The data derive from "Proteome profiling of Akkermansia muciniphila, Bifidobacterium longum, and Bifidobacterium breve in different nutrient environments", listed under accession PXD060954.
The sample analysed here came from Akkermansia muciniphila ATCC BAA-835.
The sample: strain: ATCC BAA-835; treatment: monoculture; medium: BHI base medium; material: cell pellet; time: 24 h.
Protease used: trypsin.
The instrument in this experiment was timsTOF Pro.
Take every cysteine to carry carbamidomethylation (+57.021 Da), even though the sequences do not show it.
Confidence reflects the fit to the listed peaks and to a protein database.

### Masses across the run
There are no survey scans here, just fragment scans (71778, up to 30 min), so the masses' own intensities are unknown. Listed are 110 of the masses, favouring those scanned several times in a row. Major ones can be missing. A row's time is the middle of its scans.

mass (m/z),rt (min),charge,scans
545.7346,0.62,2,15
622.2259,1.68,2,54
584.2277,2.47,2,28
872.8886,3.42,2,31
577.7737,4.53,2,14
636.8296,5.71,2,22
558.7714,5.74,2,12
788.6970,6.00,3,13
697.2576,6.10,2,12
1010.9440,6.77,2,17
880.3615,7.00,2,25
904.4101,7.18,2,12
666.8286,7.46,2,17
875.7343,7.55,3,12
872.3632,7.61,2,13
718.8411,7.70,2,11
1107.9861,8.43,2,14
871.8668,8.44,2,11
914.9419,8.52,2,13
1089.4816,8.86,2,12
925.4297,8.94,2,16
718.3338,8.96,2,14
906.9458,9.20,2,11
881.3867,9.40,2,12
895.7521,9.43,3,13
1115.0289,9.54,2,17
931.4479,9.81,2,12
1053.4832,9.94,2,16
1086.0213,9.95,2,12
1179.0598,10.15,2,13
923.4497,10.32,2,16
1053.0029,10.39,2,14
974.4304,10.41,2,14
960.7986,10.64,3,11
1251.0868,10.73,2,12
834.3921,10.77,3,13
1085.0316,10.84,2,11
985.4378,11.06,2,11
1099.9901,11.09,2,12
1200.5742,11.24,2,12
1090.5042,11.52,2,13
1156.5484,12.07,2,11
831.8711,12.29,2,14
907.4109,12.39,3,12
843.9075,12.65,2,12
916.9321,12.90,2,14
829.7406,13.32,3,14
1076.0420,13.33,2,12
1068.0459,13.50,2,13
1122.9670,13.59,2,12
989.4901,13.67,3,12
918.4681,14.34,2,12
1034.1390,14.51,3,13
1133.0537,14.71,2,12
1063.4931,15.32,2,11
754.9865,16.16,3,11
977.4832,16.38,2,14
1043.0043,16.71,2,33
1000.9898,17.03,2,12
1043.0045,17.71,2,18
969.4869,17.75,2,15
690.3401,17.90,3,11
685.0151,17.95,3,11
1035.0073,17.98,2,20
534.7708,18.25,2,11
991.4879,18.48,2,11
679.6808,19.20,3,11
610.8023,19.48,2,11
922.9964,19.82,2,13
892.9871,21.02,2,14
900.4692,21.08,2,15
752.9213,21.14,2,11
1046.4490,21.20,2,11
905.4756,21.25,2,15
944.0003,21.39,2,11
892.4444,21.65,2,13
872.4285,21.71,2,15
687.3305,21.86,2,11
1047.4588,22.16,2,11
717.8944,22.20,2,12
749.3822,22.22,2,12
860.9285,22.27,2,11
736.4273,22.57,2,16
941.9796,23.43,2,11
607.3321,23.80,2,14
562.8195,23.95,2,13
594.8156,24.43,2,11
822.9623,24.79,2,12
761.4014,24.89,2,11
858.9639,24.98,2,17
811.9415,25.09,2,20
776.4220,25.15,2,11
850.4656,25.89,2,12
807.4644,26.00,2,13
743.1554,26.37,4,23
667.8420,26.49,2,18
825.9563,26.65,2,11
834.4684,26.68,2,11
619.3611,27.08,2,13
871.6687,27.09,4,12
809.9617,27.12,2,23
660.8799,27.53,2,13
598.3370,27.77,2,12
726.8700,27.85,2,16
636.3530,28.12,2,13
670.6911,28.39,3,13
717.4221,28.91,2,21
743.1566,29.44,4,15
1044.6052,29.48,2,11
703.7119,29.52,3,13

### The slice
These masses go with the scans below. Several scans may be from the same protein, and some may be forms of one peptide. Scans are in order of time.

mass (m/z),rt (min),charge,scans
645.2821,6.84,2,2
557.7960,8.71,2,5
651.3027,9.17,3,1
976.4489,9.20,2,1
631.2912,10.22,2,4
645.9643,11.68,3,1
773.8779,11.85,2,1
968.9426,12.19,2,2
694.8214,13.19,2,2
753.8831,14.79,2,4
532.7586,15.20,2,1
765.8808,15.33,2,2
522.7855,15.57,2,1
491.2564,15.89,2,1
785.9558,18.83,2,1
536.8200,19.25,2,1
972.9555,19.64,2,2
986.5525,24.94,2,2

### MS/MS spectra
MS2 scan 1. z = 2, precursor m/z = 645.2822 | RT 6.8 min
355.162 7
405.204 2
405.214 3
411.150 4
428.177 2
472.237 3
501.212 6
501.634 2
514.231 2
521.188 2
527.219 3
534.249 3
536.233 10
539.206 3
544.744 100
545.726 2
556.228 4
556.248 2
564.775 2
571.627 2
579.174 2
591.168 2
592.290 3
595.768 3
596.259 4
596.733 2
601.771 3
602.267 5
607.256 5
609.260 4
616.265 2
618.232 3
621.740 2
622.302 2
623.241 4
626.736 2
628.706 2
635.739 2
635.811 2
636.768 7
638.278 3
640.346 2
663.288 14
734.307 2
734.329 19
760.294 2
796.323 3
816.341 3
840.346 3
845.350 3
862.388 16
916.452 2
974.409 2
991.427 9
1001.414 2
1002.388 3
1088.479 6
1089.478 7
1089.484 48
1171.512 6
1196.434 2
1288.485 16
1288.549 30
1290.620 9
Fragment assignments: [(355.162, "internal-PEQ"), (405.214, "y3+"), (411.150, "b4-NH3+"), (428.177, "b4+"), (534.249, "y4+"), (536.233, "y9-NH3++"), (539.206, "b5-NH3+"), (544.744, "y9++"), (556.228, "b5+"), (601.771, "y10++"), (609.260, "b6-H2O+"), (636.768, "precursor-NH3++"), (663.288, "y5+"), (734.329, "y6+"), (845.350, "y7-NH3+"), (862.388, "y7+"), (974.409, "y8-NH3+"), (991.427, "y8+"), (1088.479, "y9+"), (1089.478, "y9+ isotope")]
Matches:
1. SNPEQAEEETR: 99%
From: TPR repeat-containing protein (Amuc_0466, B2UNJ2)

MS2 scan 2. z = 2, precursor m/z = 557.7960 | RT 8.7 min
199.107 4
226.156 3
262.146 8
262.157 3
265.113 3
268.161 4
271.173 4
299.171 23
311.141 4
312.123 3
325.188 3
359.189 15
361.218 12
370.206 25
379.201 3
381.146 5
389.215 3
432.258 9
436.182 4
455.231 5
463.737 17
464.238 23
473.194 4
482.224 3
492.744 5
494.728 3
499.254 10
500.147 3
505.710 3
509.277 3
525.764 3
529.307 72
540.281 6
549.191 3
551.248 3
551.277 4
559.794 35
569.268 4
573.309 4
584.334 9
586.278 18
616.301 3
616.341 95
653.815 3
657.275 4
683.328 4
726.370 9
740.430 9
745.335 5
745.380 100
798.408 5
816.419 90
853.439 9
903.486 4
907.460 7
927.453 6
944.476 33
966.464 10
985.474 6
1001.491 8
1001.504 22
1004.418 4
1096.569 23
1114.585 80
Fragment assignments: [(262.146, "y2+"), (271.173, "a3+"), (299.171, "b3+"), (361.218, "y3+"), (370.206, "b4+"), (432.258, "y4+"), (463.737, "y9-H2O++"), (482.224, "b5-NH3+"), (492.744, "y10-NH3++"), (499.254, "b5+"), (529.307, "y5+"), (586.278, "b6+"), (616.341, "y6+"), (683.328, "b7+"), (745.380, "y7+"), (798.408, "y8-H2O+"), (816.419, "y8+"), (853.439, "b9+"), (927.453, "y9-NH3+"), (944.476, "y9+"), (1001.504, "y10+"), (1114.585, "precursor+")]
Matches:
1. LGQAESPAVSR: 90%

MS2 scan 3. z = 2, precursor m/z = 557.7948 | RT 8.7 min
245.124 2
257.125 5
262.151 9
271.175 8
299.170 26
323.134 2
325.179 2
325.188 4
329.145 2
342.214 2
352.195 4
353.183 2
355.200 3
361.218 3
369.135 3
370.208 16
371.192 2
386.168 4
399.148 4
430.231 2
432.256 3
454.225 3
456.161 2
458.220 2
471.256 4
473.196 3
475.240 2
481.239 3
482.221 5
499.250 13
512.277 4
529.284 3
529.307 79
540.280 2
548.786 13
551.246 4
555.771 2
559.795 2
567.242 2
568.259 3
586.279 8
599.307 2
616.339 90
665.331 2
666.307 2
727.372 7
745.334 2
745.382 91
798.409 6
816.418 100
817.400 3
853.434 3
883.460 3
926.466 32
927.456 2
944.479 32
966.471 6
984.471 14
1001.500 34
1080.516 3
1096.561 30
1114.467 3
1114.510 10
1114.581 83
The same precursor as scan 2 and at about the same time. Recurring here: scan 2's y3+, y4+, y5+, y6+, y7+, y8+, y9+ and y10+.
Fragment assignments: [(245.124, "y2-NH3+"), (257.125, "internal-GQA"), (262.151, "y2+"), (271.175, "a3+"), (299.170, "b3+"), (329.145, "internal-QAE"), (342.214, "a4+"), (352.195, "b4-H2O+"), (353.183, "b4-NH3+"), (361.218, "y3+"), (370.208, "b4+"), (386.168, "internal-GQAE"), (432.256, "y4+"), (471.256, "a5+"), (481.239, "b5-H2O+"), (482.221, "b5-NH3+"), (499.250, "b5+"), (512.277, "y5-NH3+"), (529.307, "y5+"), (548.786, "precursor-H2O++"), (586.279, "b6+"), (599.307, "y6-NH3+"), (616.339, "y6+"), (666.307, "b7-NH3+"), (727.372, "y7-H2O+"), (745.382, "y7+"), (798.409, "y8-H2O+"), (816.418, "y8+"), (853.434, "b9+"), (926.466, "y9-H2O+"), (927.456, "y9-NH3+"), (944.479, "y9+"), (984.471, "y10-NH3+"), (1001.500, "y10+"), (1114.581, "precursor+")]
Matches:
1. LGQAESPAVSR: 90%

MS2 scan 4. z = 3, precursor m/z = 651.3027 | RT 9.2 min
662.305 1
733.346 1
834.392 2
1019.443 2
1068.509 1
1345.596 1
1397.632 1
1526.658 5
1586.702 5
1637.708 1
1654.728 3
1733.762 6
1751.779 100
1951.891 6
Fragment assignments: [(662.305, "y6+"), (733.346, "y7+"), (834.392, "y8+"), (1068.509, "y10+"), (1397.632, "y13+"), (1526.658, "y14+"), (1637.708, "y15-NH3+"), (1654.728, "y15+"), (1733.762, "y16-H2O+"), (1751.779, "y16+"), (1951.891, "precursor+")]
Matches:
1. SLPQEEEAPHTAGTAEER: 90%
From: TPR repeat-containing protein (Amuc_0466, B2UNJ2)

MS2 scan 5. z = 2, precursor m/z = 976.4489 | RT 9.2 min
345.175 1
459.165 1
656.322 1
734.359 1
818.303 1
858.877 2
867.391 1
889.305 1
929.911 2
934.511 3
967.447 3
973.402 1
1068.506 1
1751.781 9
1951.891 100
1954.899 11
Fragment assignments: [(867.391, "y16-H2O++"), (967.447, "precursor-H2O++"), (1068.506, "y10+"), (1751.781, "y16+"), (1951.891, "precursor+")]
Matches:
1. SLPQEEEAPHTAGTAEER: 60%
From: TPR repeat-containing protein (Amuc_0466, B2UNJ2), if the peptide is right

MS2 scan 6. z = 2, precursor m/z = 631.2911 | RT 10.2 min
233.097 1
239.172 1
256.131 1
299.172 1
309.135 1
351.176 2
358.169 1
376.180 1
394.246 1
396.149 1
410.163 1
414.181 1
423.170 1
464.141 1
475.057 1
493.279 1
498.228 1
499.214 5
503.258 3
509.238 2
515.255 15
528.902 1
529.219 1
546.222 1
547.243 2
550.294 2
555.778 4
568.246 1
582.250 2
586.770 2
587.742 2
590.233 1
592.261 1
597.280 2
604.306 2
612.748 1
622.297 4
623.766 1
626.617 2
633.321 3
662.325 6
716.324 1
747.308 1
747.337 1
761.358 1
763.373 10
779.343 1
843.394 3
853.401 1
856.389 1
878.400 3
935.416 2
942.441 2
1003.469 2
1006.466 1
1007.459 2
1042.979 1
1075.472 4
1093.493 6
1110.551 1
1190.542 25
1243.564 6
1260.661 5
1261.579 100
Fragment assignments: [(256.131, "b3+"), (498.228, "y4-NH3+"), (499.214, "b6+"), (515.255, "y4+"), (547.243, "y10++"), (582.250, "b7-H2O+"), (586.770, "y11-H2O++"), (622.297, "precursor-H2O++"), (662.325, "y5+"), (747.337, "b8+"), (763.373, "y6+"), (878.400, "y7+"), (935.416, "y8+"), (1006.466, "y9+"), (1075.472, "y10-H2O+"), (1093.493, "y10+"), (1190.542, "y11+"), (1261.579, "precursor+")]
Matches:
1. APSAGDTFPQDR: 99%
From: TPR repeat-containing protein (Amuc_0466, B2UNJ2)

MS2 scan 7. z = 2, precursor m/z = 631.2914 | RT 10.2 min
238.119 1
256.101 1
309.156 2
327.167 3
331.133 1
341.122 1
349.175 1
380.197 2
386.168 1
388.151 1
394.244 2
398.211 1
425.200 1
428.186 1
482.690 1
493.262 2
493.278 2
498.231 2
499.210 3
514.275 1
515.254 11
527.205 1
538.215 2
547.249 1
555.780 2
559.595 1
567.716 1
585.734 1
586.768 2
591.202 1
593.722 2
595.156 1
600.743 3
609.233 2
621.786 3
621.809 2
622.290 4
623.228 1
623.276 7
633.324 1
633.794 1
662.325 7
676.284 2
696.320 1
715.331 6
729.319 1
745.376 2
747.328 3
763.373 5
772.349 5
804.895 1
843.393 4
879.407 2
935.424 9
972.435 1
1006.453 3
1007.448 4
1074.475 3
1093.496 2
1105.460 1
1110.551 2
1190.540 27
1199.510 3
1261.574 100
Same precursor as scan 6 and at about the same time. Recurring here: that scan's y4+, y5+, y6+, y8+, y9+, y10+, y10++ and y11+.
Fragment assignments: [(238.119, "b3-H2O+"), (309.156, "b4-H2O+"), (327.167, "b4+"), (498.231, "y4-NH3+"), (499.210, "b6+"), (515.254, "y4+"), (547.249, "y10++"), (586.768, "y11-H2O++"), (622.290, "precursor-H2O++"), (662.325, "y5+"), (729.319, "b8-H2O+"), (745.376, "y6-H2O+"), (747.328, "b8+"), (763.373, "y6+"), (935.424, "y8+"), (972.435, "b10+"), (1006.453, "y9+"), (1007.448, "y9+ isotope"), (1093.496, "y10+"), (1190.540, "y11+"), (1261.574, "precursor+")]
Matches:
1. APSAGDTFPQDR: 99%
From: TPR repeat-containing protein (Amuc_0466, B2UNJ2)

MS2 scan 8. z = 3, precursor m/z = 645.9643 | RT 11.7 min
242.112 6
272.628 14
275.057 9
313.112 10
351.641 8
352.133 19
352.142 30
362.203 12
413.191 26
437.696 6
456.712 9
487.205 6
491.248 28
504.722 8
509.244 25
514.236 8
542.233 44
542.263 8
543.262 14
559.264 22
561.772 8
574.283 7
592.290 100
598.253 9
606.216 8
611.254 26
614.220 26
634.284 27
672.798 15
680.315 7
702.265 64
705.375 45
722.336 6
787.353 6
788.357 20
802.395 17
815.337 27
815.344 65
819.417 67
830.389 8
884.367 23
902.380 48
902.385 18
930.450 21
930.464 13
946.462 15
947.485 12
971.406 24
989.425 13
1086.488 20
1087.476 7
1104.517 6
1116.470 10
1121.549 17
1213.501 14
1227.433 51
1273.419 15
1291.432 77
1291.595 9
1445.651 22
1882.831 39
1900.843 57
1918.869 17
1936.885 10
Fragment assignments: [(351.641, "b5++"), (362.203, "y3+"), (413.191, "b3+"), (491.248, "y4+"), (509.244, "y9-NH3++"), (542.233, "b4+"), (574.283, "y5-H2O+"), (592.290, "y5+"), (672.798, "b11++"), (702.265, "b5+"), (705.375, "y6+"), (787.353, "a6+"), (802.395, "y7-NH3+"), (815.344, "b6+"), (819.417, "y7+"), (884.367, "b7-H2O+"), (902.385, "b7+"), (930.450, "y8-NH3+"), (947.485, "y8+"), (971.406, "b8-H2O+"), (989.425, "b8+"), (1104.517, "y10-NH3+"), (1121.549, "y10+"), (1213.501, "b10-H2O+"), (1445.651, "b12+")]
Matches:
1. HFQECLSSQNLTESQK: 99%
From: TPR repeat-containing protein (Amuc_0466, B2UNJ2)

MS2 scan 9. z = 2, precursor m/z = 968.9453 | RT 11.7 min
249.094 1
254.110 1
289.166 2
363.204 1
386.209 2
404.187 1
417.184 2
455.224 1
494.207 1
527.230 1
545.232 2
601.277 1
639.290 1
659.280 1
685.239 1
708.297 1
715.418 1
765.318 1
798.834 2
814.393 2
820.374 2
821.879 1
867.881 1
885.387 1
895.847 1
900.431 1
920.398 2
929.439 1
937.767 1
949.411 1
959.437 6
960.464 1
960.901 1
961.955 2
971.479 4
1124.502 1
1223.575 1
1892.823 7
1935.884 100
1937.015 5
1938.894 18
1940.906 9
Fragment assignments: [(685.239, "b5-NH3+"), (959.437, "precursor-H2O++"), (1935.884, "precursor+")]
Matches:
1. HFQECLSSQNLTESQK at M+1: 45%
From: TPR repeat-containing protein (Amuc_0466, B2UNJ2), if the peptide is right

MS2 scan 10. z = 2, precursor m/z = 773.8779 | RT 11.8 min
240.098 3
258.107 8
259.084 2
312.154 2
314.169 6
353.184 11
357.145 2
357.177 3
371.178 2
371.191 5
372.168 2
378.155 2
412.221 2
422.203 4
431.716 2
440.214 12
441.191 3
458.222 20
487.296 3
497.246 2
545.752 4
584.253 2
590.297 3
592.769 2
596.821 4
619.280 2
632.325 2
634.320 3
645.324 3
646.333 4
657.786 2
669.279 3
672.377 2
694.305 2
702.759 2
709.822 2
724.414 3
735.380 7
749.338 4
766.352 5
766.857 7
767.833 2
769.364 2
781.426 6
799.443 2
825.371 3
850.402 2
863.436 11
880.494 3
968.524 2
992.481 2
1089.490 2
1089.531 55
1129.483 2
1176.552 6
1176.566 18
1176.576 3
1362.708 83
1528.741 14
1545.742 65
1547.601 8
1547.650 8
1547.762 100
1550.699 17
Fragment assignments: [(240.098, "b2-H2O+"), (258.107, "b2+"), (353.184, "b3-H2O+"), (371.191, "b3+"), (440.214, "b4-H2O+"), (458.222, "b4+"), (487.296, "y4+"), (645.324, "y11++"), (735.380, "y6+"), (799.443, "y7-CH4SO+"), (863.436, "y7+"), (992.481, "y8+"), (1089.531, "y9+"), (1176.566, "y10+")]
Matches:
1. EQLSPEQTM(+15.99)QLAR: 99%
From: TPR repeat-containing protein (Amuc_0466, B2UNJ2)

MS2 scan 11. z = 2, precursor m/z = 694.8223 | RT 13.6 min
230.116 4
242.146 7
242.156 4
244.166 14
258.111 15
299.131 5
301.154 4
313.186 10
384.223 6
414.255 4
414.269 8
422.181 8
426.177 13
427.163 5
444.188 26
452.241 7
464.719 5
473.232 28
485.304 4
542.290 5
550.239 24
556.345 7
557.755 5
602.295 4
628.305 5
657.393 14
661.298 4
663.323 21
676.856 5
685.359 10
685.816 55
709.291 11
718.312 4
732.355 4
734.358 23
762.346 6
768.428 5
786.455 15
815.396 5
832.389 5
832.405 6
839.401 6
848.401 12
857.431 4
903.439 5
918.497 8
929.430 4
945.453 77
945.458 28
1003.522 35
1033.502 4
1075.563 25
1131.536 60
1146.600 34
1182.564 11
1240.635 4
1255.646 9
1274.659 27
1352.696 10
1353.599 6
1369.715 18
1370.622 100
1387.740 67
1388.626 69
Fragment assignments: [(230.116, "a2+"), (258.111, "b2+"), (422.181, "y3+"), (426.177, "b3-H2O+"), (427.163, "b3-NH3+"), (444.188, "b3+"), (464.719, "y8-NH3++"), (473.232, "y8++"), (550.239, "y4+"), (557.755, "y9-NH3++"), (663.323, "y5+"), (685.816, "precursor-H2O++"), (709.291, "b6-NH3+"), (734.358, "y6+"), (839.401, "b7+"), (848.401, "y7+"), (945.458, "y8+"), (1131.536, "y9+"), (1388.626, "precursor+")]
Matches:
1. QEWPNAIQSCR: 99%
From: TPR repeat-containing protein (Amuc_0466, B2UNJ2)
Probable co-eluting peptide: IQAASMQTAAGIPK, 2+, precursor 693.87. Ions: y2+ 244.166, b3+ 313.186, b4+ 384.223, y4+ 414.269, y5+ 485.304, y6+ 556.345, b6+ 602.295, y7+ 657.393, y10+ 1003.522, b13+ 1240.635

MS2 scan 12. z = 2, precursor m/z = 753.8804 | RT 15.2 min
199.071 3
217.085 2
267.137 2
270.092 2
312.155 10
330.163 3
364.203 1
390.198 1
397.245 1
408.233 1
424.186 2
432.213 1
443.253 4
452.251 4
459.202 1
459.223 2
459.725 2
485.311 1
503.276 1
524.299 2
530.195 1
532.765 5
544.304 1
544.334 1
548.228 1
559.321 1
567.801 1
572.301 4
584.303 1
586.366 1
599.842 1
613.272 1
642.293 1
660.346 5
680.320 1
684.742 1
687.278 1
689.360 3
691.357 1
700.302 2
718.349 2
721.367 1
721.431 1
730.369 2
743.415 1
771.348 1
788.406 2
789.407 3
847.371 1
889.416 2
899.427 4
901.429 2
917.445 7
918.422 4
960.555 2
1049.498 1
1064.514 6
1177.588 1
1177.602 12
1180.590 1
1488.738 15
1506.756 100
Fragment assignments: [(199.071, "b2-H2O+"), (217.085, "b2+"), (312.155, "b3-H2O+"), (330.163, "b3+"), (443.253, "b4+"), (452.251, "y4+"), (459.223, "y8++"), (459.725, "y8++ isotope"), (532.765, "y9++"), (572.301, "b5-H2O+"), (660.346, "y6+"), (689.360, "y12++"), (788.406, "y7+"), (899.427, "y8-H2O+"), (901.429, "b8-NH3+"), (917.445, "y8+"), (1064.514, "y9+"), (1177.602, "y10+"), (1506.756, "precursor+")]
Matches:
1. ESILFEQAHYAAK: 99%
From: TPR repeat-containing protein (Amuc_0466, B2UNJ2)

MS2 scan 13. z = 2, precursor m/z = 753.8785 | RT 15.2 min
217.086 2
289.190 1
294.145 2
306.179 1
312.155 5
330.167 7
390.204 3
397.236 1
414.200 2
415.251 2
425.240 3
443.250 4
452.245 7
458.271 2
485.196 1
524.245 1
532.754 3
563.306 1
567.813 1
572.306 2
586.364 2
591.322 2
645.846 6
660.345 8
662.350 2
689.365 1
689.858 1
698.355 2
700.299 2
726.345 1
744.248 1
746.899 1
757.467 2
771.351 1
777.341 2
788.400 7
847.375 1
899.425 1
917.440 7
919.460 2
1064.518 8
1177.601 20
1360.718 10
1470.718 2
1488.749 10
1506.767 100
Same precursor as scan 12 and at about the same time. The peaks in common include scan 12's y4+, y6+, y7+, y8+, y9+, y9++, y10+ and y12++.
Fragment assignments: [(217.086, "b2+"), (289.190, "y3+"), (312.155, "b3-H2O+"), (330.167, "b3+"), (390.204, "internal-LFE"), (425.240, "b4-H2O+"), (443.250, "b4+"), (452.245, "y4+"), (524.245, "y9-NH3++"), (532.754, "y9++"), (572.306, "b5-H2O+"), (645.846, "y11++"), (660.345, "y6+"), (689.365, "y12++"), (788.400, "y7+"), (899.425, "y8-H2O+"), (917.440, "y8+"), (1064.518, "y9+"), (1177.601, "y10+"), (1506.767, "precursor+")]
Matches:
1. ESILFEQAHYAAK: 99%
From: TPR repeat-containing protein (Amuc_0466, B2UNJ2)

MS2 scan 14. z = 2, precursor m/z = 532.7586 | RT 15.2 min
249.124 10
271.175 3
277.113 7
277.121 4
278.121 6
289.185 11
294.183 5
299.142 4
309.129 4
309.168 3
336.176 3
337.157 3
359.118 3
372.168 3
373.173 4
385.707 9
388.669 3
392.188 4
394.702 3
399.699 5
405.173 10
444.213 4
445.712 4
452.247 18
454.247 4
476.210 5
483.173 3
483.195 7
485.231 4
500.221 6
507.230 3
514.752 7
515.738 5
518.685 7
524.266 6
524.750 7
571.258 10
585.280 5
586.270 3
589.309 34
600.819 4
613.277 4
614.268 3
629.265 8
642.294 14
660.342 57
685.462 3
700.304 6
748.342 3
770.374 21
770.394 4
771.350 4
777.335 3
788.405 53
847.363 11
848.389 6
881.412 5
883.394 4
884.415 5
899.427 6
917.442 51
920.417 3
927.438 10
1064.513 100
Relative to scan 13, this peptide measures about 442.24 Da lighter. The peaks in common include that scan's y3+, y4+, y6+, y7+ and y8+.
Fragment assignments: [(249.124, "a2+"), (271.175, "y3-H2O+"), (277.121, "b2+"), (289.185, "y3+"), (337.157, "internal-QAH"), (388.669, "b6++"), (394.702, "y7++"), (405.173, "b3+"), (452.247, "y4+"), (476.210, "b4+"), (500.221, "internal-QAHY"), (589.309, "y5+"), (613.277, "b5+"), (660.342, "y6+"), (788.405, "y7+"), (847.363, "b7+"), (899.427, "y8-H2O+"), (917.442, "y8+"), (1064.513, "precursor+")]
Matches:
1. FEQAHYAAK: 99%
From: TPR repeat-containing protein (Amuc_0466, B2UNJ2)

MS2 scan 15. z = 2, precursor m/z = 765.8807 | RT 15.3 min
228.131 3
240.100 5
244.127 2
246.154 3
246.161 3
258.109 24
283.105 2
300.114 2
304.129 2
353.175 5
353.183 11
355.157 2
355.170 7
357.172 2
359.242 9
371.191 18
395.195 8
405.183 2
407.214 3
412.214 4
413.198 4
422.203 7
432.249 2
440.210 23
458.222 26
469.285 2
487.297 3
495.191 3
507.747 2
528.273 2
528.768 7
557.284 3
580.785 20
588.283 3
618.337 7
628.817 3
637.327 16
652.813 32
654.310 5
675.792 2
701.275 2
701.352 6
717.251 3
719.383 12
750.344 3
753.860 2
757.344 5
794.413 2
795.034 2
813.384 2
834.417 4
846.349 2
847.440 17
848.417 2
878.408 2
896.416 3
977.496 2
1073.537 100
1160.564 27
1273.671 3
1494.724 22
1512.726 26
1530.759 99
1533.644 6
Against scan 10, this peptide measures about 15.99 Da lighter. The peaks in common include scan 10's b2+, b3+, b4+ and y4+. Moved by the same mass, divided by the ion's charge: scan 10's y6+ to 719.383, y7+ to 847.440, y9+ to 1073.537, y10+ to 1160.564, y11++ to 637.327.
Fragment assignments: [(240.100, "b2-H2O+"), (246.154, "y2+"), (258.109, "b2+"), (353.183, "b3-H2O+"), (355.157, "internal-PEQ"), (359.242, "y3+"), (371.191, "b3+"), (440.210, "b4-H2O+"), (458.222, "b4+"), (469.285, "y4-H2O+"), (487.297, "y4+"), (528.273, "y9-H2O++"), (580.785, "y10++"), (618.337, "y5+"), (628.817, "y11-NH3++"), (637.327, "y11++"), (701.352, "y12++"), (719.383, "y6+"), (847.440, "y7+"), (1073.537, "y9+"), (1160.564, "y10+"), (1273.671, "y11+"), (1530.759, "precursor+")]
Matches:
1. EQLSPEQTMQLAR: 99%
From: TPR repeat-containing protein (Amuc_0466, B2UNJ2)

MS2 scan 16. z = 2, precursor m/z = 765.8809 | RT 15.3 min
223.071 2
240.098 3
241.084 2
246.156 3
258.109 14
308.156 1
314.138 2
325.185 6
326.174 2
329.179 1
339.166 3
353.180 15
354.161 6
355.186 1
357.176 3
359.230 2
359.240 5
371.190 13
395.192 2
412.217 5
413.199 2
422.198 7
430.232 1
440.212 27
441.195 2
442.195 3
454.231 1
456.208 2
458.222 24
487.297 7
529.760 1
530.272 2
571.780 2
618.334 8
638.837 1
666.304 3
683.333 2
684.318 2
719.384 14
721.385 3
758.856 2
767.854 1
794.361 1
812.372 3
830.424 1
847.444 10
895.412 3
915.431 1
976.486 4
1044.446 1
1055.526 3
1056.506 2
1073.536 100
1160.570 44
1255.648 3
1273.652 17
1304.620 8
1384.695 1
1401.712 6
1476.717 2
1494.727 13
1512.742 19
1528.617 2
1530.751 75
Same precursor as scan 15 and at about the same time. Recurring here: scan 15's y3+, y4+, y5+, y6+, y7+, y9+, y10+ and y11+.
Fragment assignments: [(240.098, "b2-H2O+"), (241.084, "b2-NH3+"), (246.156, "y2+"), (258.109, "b2+"), (329.179, "internal-QLS"), (353.180, "b3-H2O+"), (354.161, "b3-NH3+"), (359.240, "y3+"), (371.190, "b3+"), (430.232, "a4+"), (440.212, "b4-H2O+"), (441.195, "b4-NH3+"), (442.195, "internal-SPEQ"), (456.208, "internal-PEQT"), (458.222, "b4+"), (487.297, "y4+"), (571.780, "y10-H2O++"), (618.334, "y5+"), (666.304, "b6-H2O+"), (684.318, "b6+"), (719.384, "y6+"), (794.361, "b7-H2O+"), (812.372, "b7+"), (830.424, "y7-NH3+"), (847.444, "y7+"), (895.412, "b8-H2O+"), (976.486, "y8+"), (1055.526, "y9-H2O+"), (1056.506, "y9-NH3+"), (1073.536, "y9+"), (1160.570, "y10+"), (1255.648, "y11-H2O+"), (1273.652, "y11+"), (1384.695, "y12-NH3+"), (1401.712, "y12+"), (1530.751, "precursor+")]
Matches:
1. EQLSPEQTMQLAR: 99%
From: TPR repeat-containing protein (Amuc_0466, B2UNJ2)

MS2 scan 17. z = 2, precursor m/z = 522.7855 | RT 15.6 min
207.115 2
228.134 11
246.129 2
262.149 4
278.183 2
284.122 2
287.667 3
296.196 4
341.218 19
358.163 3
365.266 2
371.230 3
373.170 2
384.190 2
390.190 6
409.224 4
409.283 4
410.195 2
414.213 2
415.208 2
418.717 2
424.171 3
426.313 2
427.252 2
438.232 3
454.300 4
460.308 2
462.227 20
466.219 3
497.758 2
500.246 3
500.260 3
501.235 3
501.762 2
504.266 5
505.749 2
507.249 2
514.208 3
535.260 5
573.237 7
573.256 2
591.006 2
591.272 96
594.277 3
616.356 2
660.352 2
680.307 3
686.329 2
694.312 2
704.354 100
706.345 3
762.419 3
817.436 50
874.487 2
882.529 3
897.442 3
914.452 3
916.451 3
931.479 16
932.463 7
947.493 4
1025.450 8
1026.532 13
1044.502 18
Fragment assignments: [(228.134, "b2+"), (262.149, "y2+"), (341.218, "b3+"), (409.224, "y7++"), (427.252, "internal-ILEA"), (454.300, "b4+"), (462.227, "y4+"), (573.256, "y5-H2O+"), (591.272, "y5+"), (704.354, "y6+"), (817.436, "y7+"), (914.452, "y8-NH3+"), (931.479, "y8+")]
Matches:
1. LNILEAESR: 99%
From: TPR repeat-containing protein (Amuc_0466, B2UNJ2)

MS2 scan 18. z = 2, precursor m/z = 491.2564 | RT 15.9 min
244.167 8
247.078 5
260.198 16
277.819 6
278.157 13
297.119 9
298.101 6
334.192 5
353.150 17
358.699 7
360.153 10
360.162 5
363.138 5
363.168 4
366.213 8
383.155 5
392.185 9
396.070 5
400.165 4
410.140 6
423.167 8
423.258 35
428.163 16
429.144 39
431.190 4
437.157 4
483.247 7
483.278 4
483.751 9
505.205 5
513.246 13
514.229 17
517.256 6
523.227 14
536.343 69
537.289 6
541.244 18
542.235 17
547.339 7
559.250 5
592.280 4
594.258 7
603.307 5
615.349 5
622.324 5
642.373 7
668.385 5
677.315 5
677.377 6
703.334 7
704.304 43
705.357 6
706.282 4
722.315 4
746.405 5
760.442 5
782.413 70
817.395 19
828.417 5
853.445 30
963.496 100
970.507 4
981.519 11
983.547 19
Fragment assignments: [(260.198, "y2+"), (297.119, "b3-H2O+"), (298.101, "b3-NH3+"), (334.192, "y5++"), (423.258, "y3+"), (428.163, "b4-H2O+"), (429.144, "b4-NH3+"), (536.343, "y4+"), (541.244, "b5-H2O+"), (542.235, "b5-NH3+"), (559.250, "b5+"), (704.304, "b6-H2O+"), (722.315, "b6+"), (782.413, "y6+"), (817.395, "b7-H2O+"), (853.445, "y7+")]
Matches:
1. QADMLYLK: 99%
From: TPR repeat-containing protein (Amuc_0466, B2UNJ2)

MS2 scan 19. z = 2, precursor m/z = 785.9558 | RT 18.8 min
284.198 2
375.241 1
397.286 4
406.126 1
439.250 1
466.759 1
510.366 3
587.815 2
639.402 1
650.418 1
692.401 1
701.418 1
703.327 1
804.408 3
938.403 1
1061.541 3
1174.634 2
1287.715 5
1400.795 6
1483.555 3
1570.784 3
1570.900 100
Fragment assignments: [(284.198, "b3+"), (397.286, "b4+"), (466.759, "y9++"), (510.366, "b5+"), (587.815, "y11++"), (639.402, "b6+"), (692.401, "y13-NH3++"), (804.408, "y8+"), (1061.541, "y10+"), (1174.634, "y11+"), (1287.715, "y12+"), (1400.795, "y13+"), (1570.900, "precursor+")]
Matches:
1. GILLLEKDDLSGAVK: 90%
From: TPR repeat-containing protein (Amuc_0466, B2UNJ2)

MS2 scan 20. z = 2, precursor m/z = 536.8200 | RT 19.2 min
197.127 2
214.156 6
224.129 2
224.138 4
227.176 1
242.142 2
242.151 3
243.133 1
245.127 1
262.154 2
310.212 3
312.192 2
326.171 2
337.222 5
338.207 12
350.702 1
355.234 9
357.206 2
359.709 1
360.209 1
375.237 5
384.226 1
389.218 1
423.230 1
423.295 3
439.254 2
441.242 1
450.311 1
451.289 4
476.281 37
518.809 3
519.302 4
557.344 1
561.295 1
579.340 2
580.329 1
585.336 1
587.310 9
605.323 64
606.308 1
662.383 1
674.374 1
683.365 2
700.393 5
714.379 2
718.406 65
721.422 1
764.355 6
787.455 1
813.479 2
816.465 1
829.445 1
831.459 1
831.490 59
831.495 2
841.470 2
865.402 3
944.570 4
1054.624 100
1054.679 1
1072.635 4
Fragment assignments: [(214.156, "a2+"), (224.138, "b2-H2O+"), (227.176, "internal-LL"), (242.151, "b2+"), (243.133, "internal-LE"), (245.127, "y2-NH3+"), (262.154, "y2+"), (337.222, "b3-H2O+"), (338.207, "b3-NH3+"), (350.702, "y6-H2O++"), (355.234, "b3+"), (359.709, "y6++"), (375.237, "y3+"), (450.311, "b4-H2O+"), (451.289, "b4-NH3+"), (476.281, "y4+"), (579.340, "b5-H2O+"), (580.329, "b5-NH3+"), (587.310, "y5-H2O+"), (605.323, "y5+"), (700.393, "y6-H2O+"), (718.406, "y6+"), (813.479, "y7-H2O+"), (831.495, "y7+"), (944.570, "y8+"), (1072.635, "precursor+")]
Matches:
1. QLLLETLSR: 99%
From: TPR repeat-containing protein (Amuc_0466, B2UNJ2)

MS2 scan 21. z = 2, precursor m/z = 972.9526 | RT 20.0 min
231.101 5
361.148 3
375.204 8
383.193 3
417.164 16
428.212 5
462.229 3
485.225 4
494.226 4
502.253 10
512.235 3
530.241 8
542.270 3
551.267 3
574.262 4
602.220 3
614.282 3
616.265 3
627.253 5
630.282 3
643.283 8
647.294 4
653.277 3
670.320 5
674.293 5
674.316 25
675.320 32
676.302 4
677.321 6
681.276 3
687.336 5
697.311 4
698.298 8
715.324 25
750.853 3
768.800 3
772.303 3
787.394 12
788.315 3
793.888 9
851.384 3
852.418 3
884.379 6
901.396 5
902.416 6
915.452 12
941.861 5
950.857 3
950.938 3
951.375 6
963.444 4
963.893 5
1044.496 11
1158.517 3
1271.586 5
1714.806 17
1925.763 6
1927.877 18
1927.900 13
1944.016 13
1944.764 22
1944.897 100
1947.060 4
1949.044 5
Fragment assignments: [(231.101, "b2+"), (375.204, "y3+"), (417.164, "b4+"), (462.229, "y4+"), (502.253, "a5+"), (512.235, "b5-H2O+"), (530.241, "b5+"), (627.253, "b6-NH3+"), (674.316, "y6+"), (697.311, "b7-H2O+"), (698.298, "b7-NH3+"), (715.324, "b7+"), (787.394, "y7+"), (884.379, "b8-NH3+"), (901.396, "b8+"), (915.452, "y8+"), (1044.496, "y9+"), (1158.517, "b10+"), (1271.586, "b11+"), (1714.806, "y15+"), (1944.897, "precursor+")]
Matches:
1. TEEGLNAWEQLPDSPMK: 99%
From: TPR repeat-containing protein (Amuc_0466, B2UNJ2)

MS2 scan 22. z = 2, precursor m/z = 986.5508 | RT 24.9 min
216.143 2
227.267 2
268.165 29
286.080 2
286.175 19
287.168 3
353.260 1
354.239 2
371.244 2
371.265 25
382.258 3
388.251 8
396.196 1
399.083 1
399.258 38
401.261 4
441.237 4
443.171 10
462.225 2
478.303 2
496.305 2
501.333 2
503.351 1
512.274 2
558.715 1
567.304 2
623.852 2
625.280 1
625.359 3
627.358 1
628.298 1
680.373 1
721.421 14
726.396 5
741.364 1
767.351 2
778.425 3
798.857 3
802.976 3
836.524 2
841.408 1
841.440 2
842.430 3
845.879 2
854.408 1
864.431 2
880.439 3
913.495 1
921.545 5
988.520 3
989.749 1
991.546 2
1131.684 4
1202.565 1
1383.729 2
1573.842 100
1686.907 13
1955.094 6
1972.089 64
Fragment assignments: [(268.165, "b3-H2O+"), (286.175, "b3+"), (371.265, "a4+"), (388.251, "y3+"), (399.258, "b4+"), (478.303, "b5-H2O+"), (496.305, "b5+"), (501.333, "y4+"), (623.852, "y11++"), (625.359, "b6+"), (721.421, "y6+"), (726.396, "b7+"), (778.425, "y14-H2O++"), (841.440, "b8+"), (921.545, "y8+"), (1131.684, "y10+"), (1573.842, "y14+"), (1686.907, "y15+"), (1972.089, "precursor+")]
Matches:
1. LTAIPETDPLSLYGLQLK: 99%
From: TPR repeat-containing protein (Amuc_0466, B2UNJ2)

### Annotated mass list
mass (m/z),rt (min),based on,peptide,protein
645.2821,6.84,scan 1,SNPEQAEEETR,TPR repeat-containing protein (B2UNJ2)
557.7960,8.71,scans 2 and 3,LGQAESPAVSR,-
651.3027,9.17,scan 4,SLPQEEEAPHTAGTAEER,TPR repeat-containing protein (B2UNJ2)
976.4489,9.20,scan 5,SLPQEEEAPHTAGTAEER (uncertain),"TPR repeat-containing protein (B2UNJ2), if the peptide is right"
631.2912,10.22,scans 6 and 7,APSAGDTFPQDR,TPR repeat-containing protein (B2UNJ2)
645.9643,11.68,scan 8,HFQECLSSQNLTESQK,TPR repeat-containing protein (B2UNJ2)
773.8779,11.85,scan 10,EQLSPEQTM(+15.99)QLAR,TPR repeat-containing protein (B2UNJ2)
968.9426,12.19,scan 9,HFQECLSSQNLTESQK at M+1 (only a guess),"TPR repeat-containing protein (B2UNJ2), if the peptide is right"
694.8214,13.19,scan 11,QEWPNAIQSCR,TPR repeat-containing protein (B2UNJ2)
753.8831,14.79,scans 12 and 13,ESILFEQAHYAAK,TPR repeat-containing protein (B2UNJ2)
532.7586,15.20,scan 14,FEQAHYAAK,TPR repeat-containing protein (B2UNJ2)
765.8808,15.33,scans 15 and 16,EQLSPEQTMQLAR,TPR repeat-containing protein (B2UNJ2)
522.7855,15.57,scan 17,LNILEAESR,TPR repeat-containing protein (B2UNJ2)
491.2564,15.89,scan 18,QADMLYLK,TPR repeat-containing protein (B2UNJ2)
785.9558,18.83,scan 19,GILLLEKDDLSGAVK,TPR repeat-containing protein (B2UNJ2)
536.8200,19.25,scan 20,QLLLETLSR,TPR repeat-containing protein (B2UNJ2)
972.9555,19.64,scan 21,TEEGLNAWEQLPDSPMK,TPR repeat-containing protein (B2UNJ2)
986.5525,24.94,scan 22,LTAIPETDPLSLYGLQLK,TPR repeat-containing protein (B2UNJ2)

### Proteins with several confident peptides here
- Scans 1, 4, 6, 7, 8, 10, 11, 12, 13, 14, 15, 16, 17, 18, 19, 20, 21 and 22: 14 peptides of TPR repeat-containing protein (Amuc_0466, B2UNJ2). These scans cover residues 34-45, 72-87, 104-120, 141-158, 169-177, 282-310, 367-381, 498-510, 565-597 and 608-615 of its 884 residues. Scans 5 and 9 may belong here too.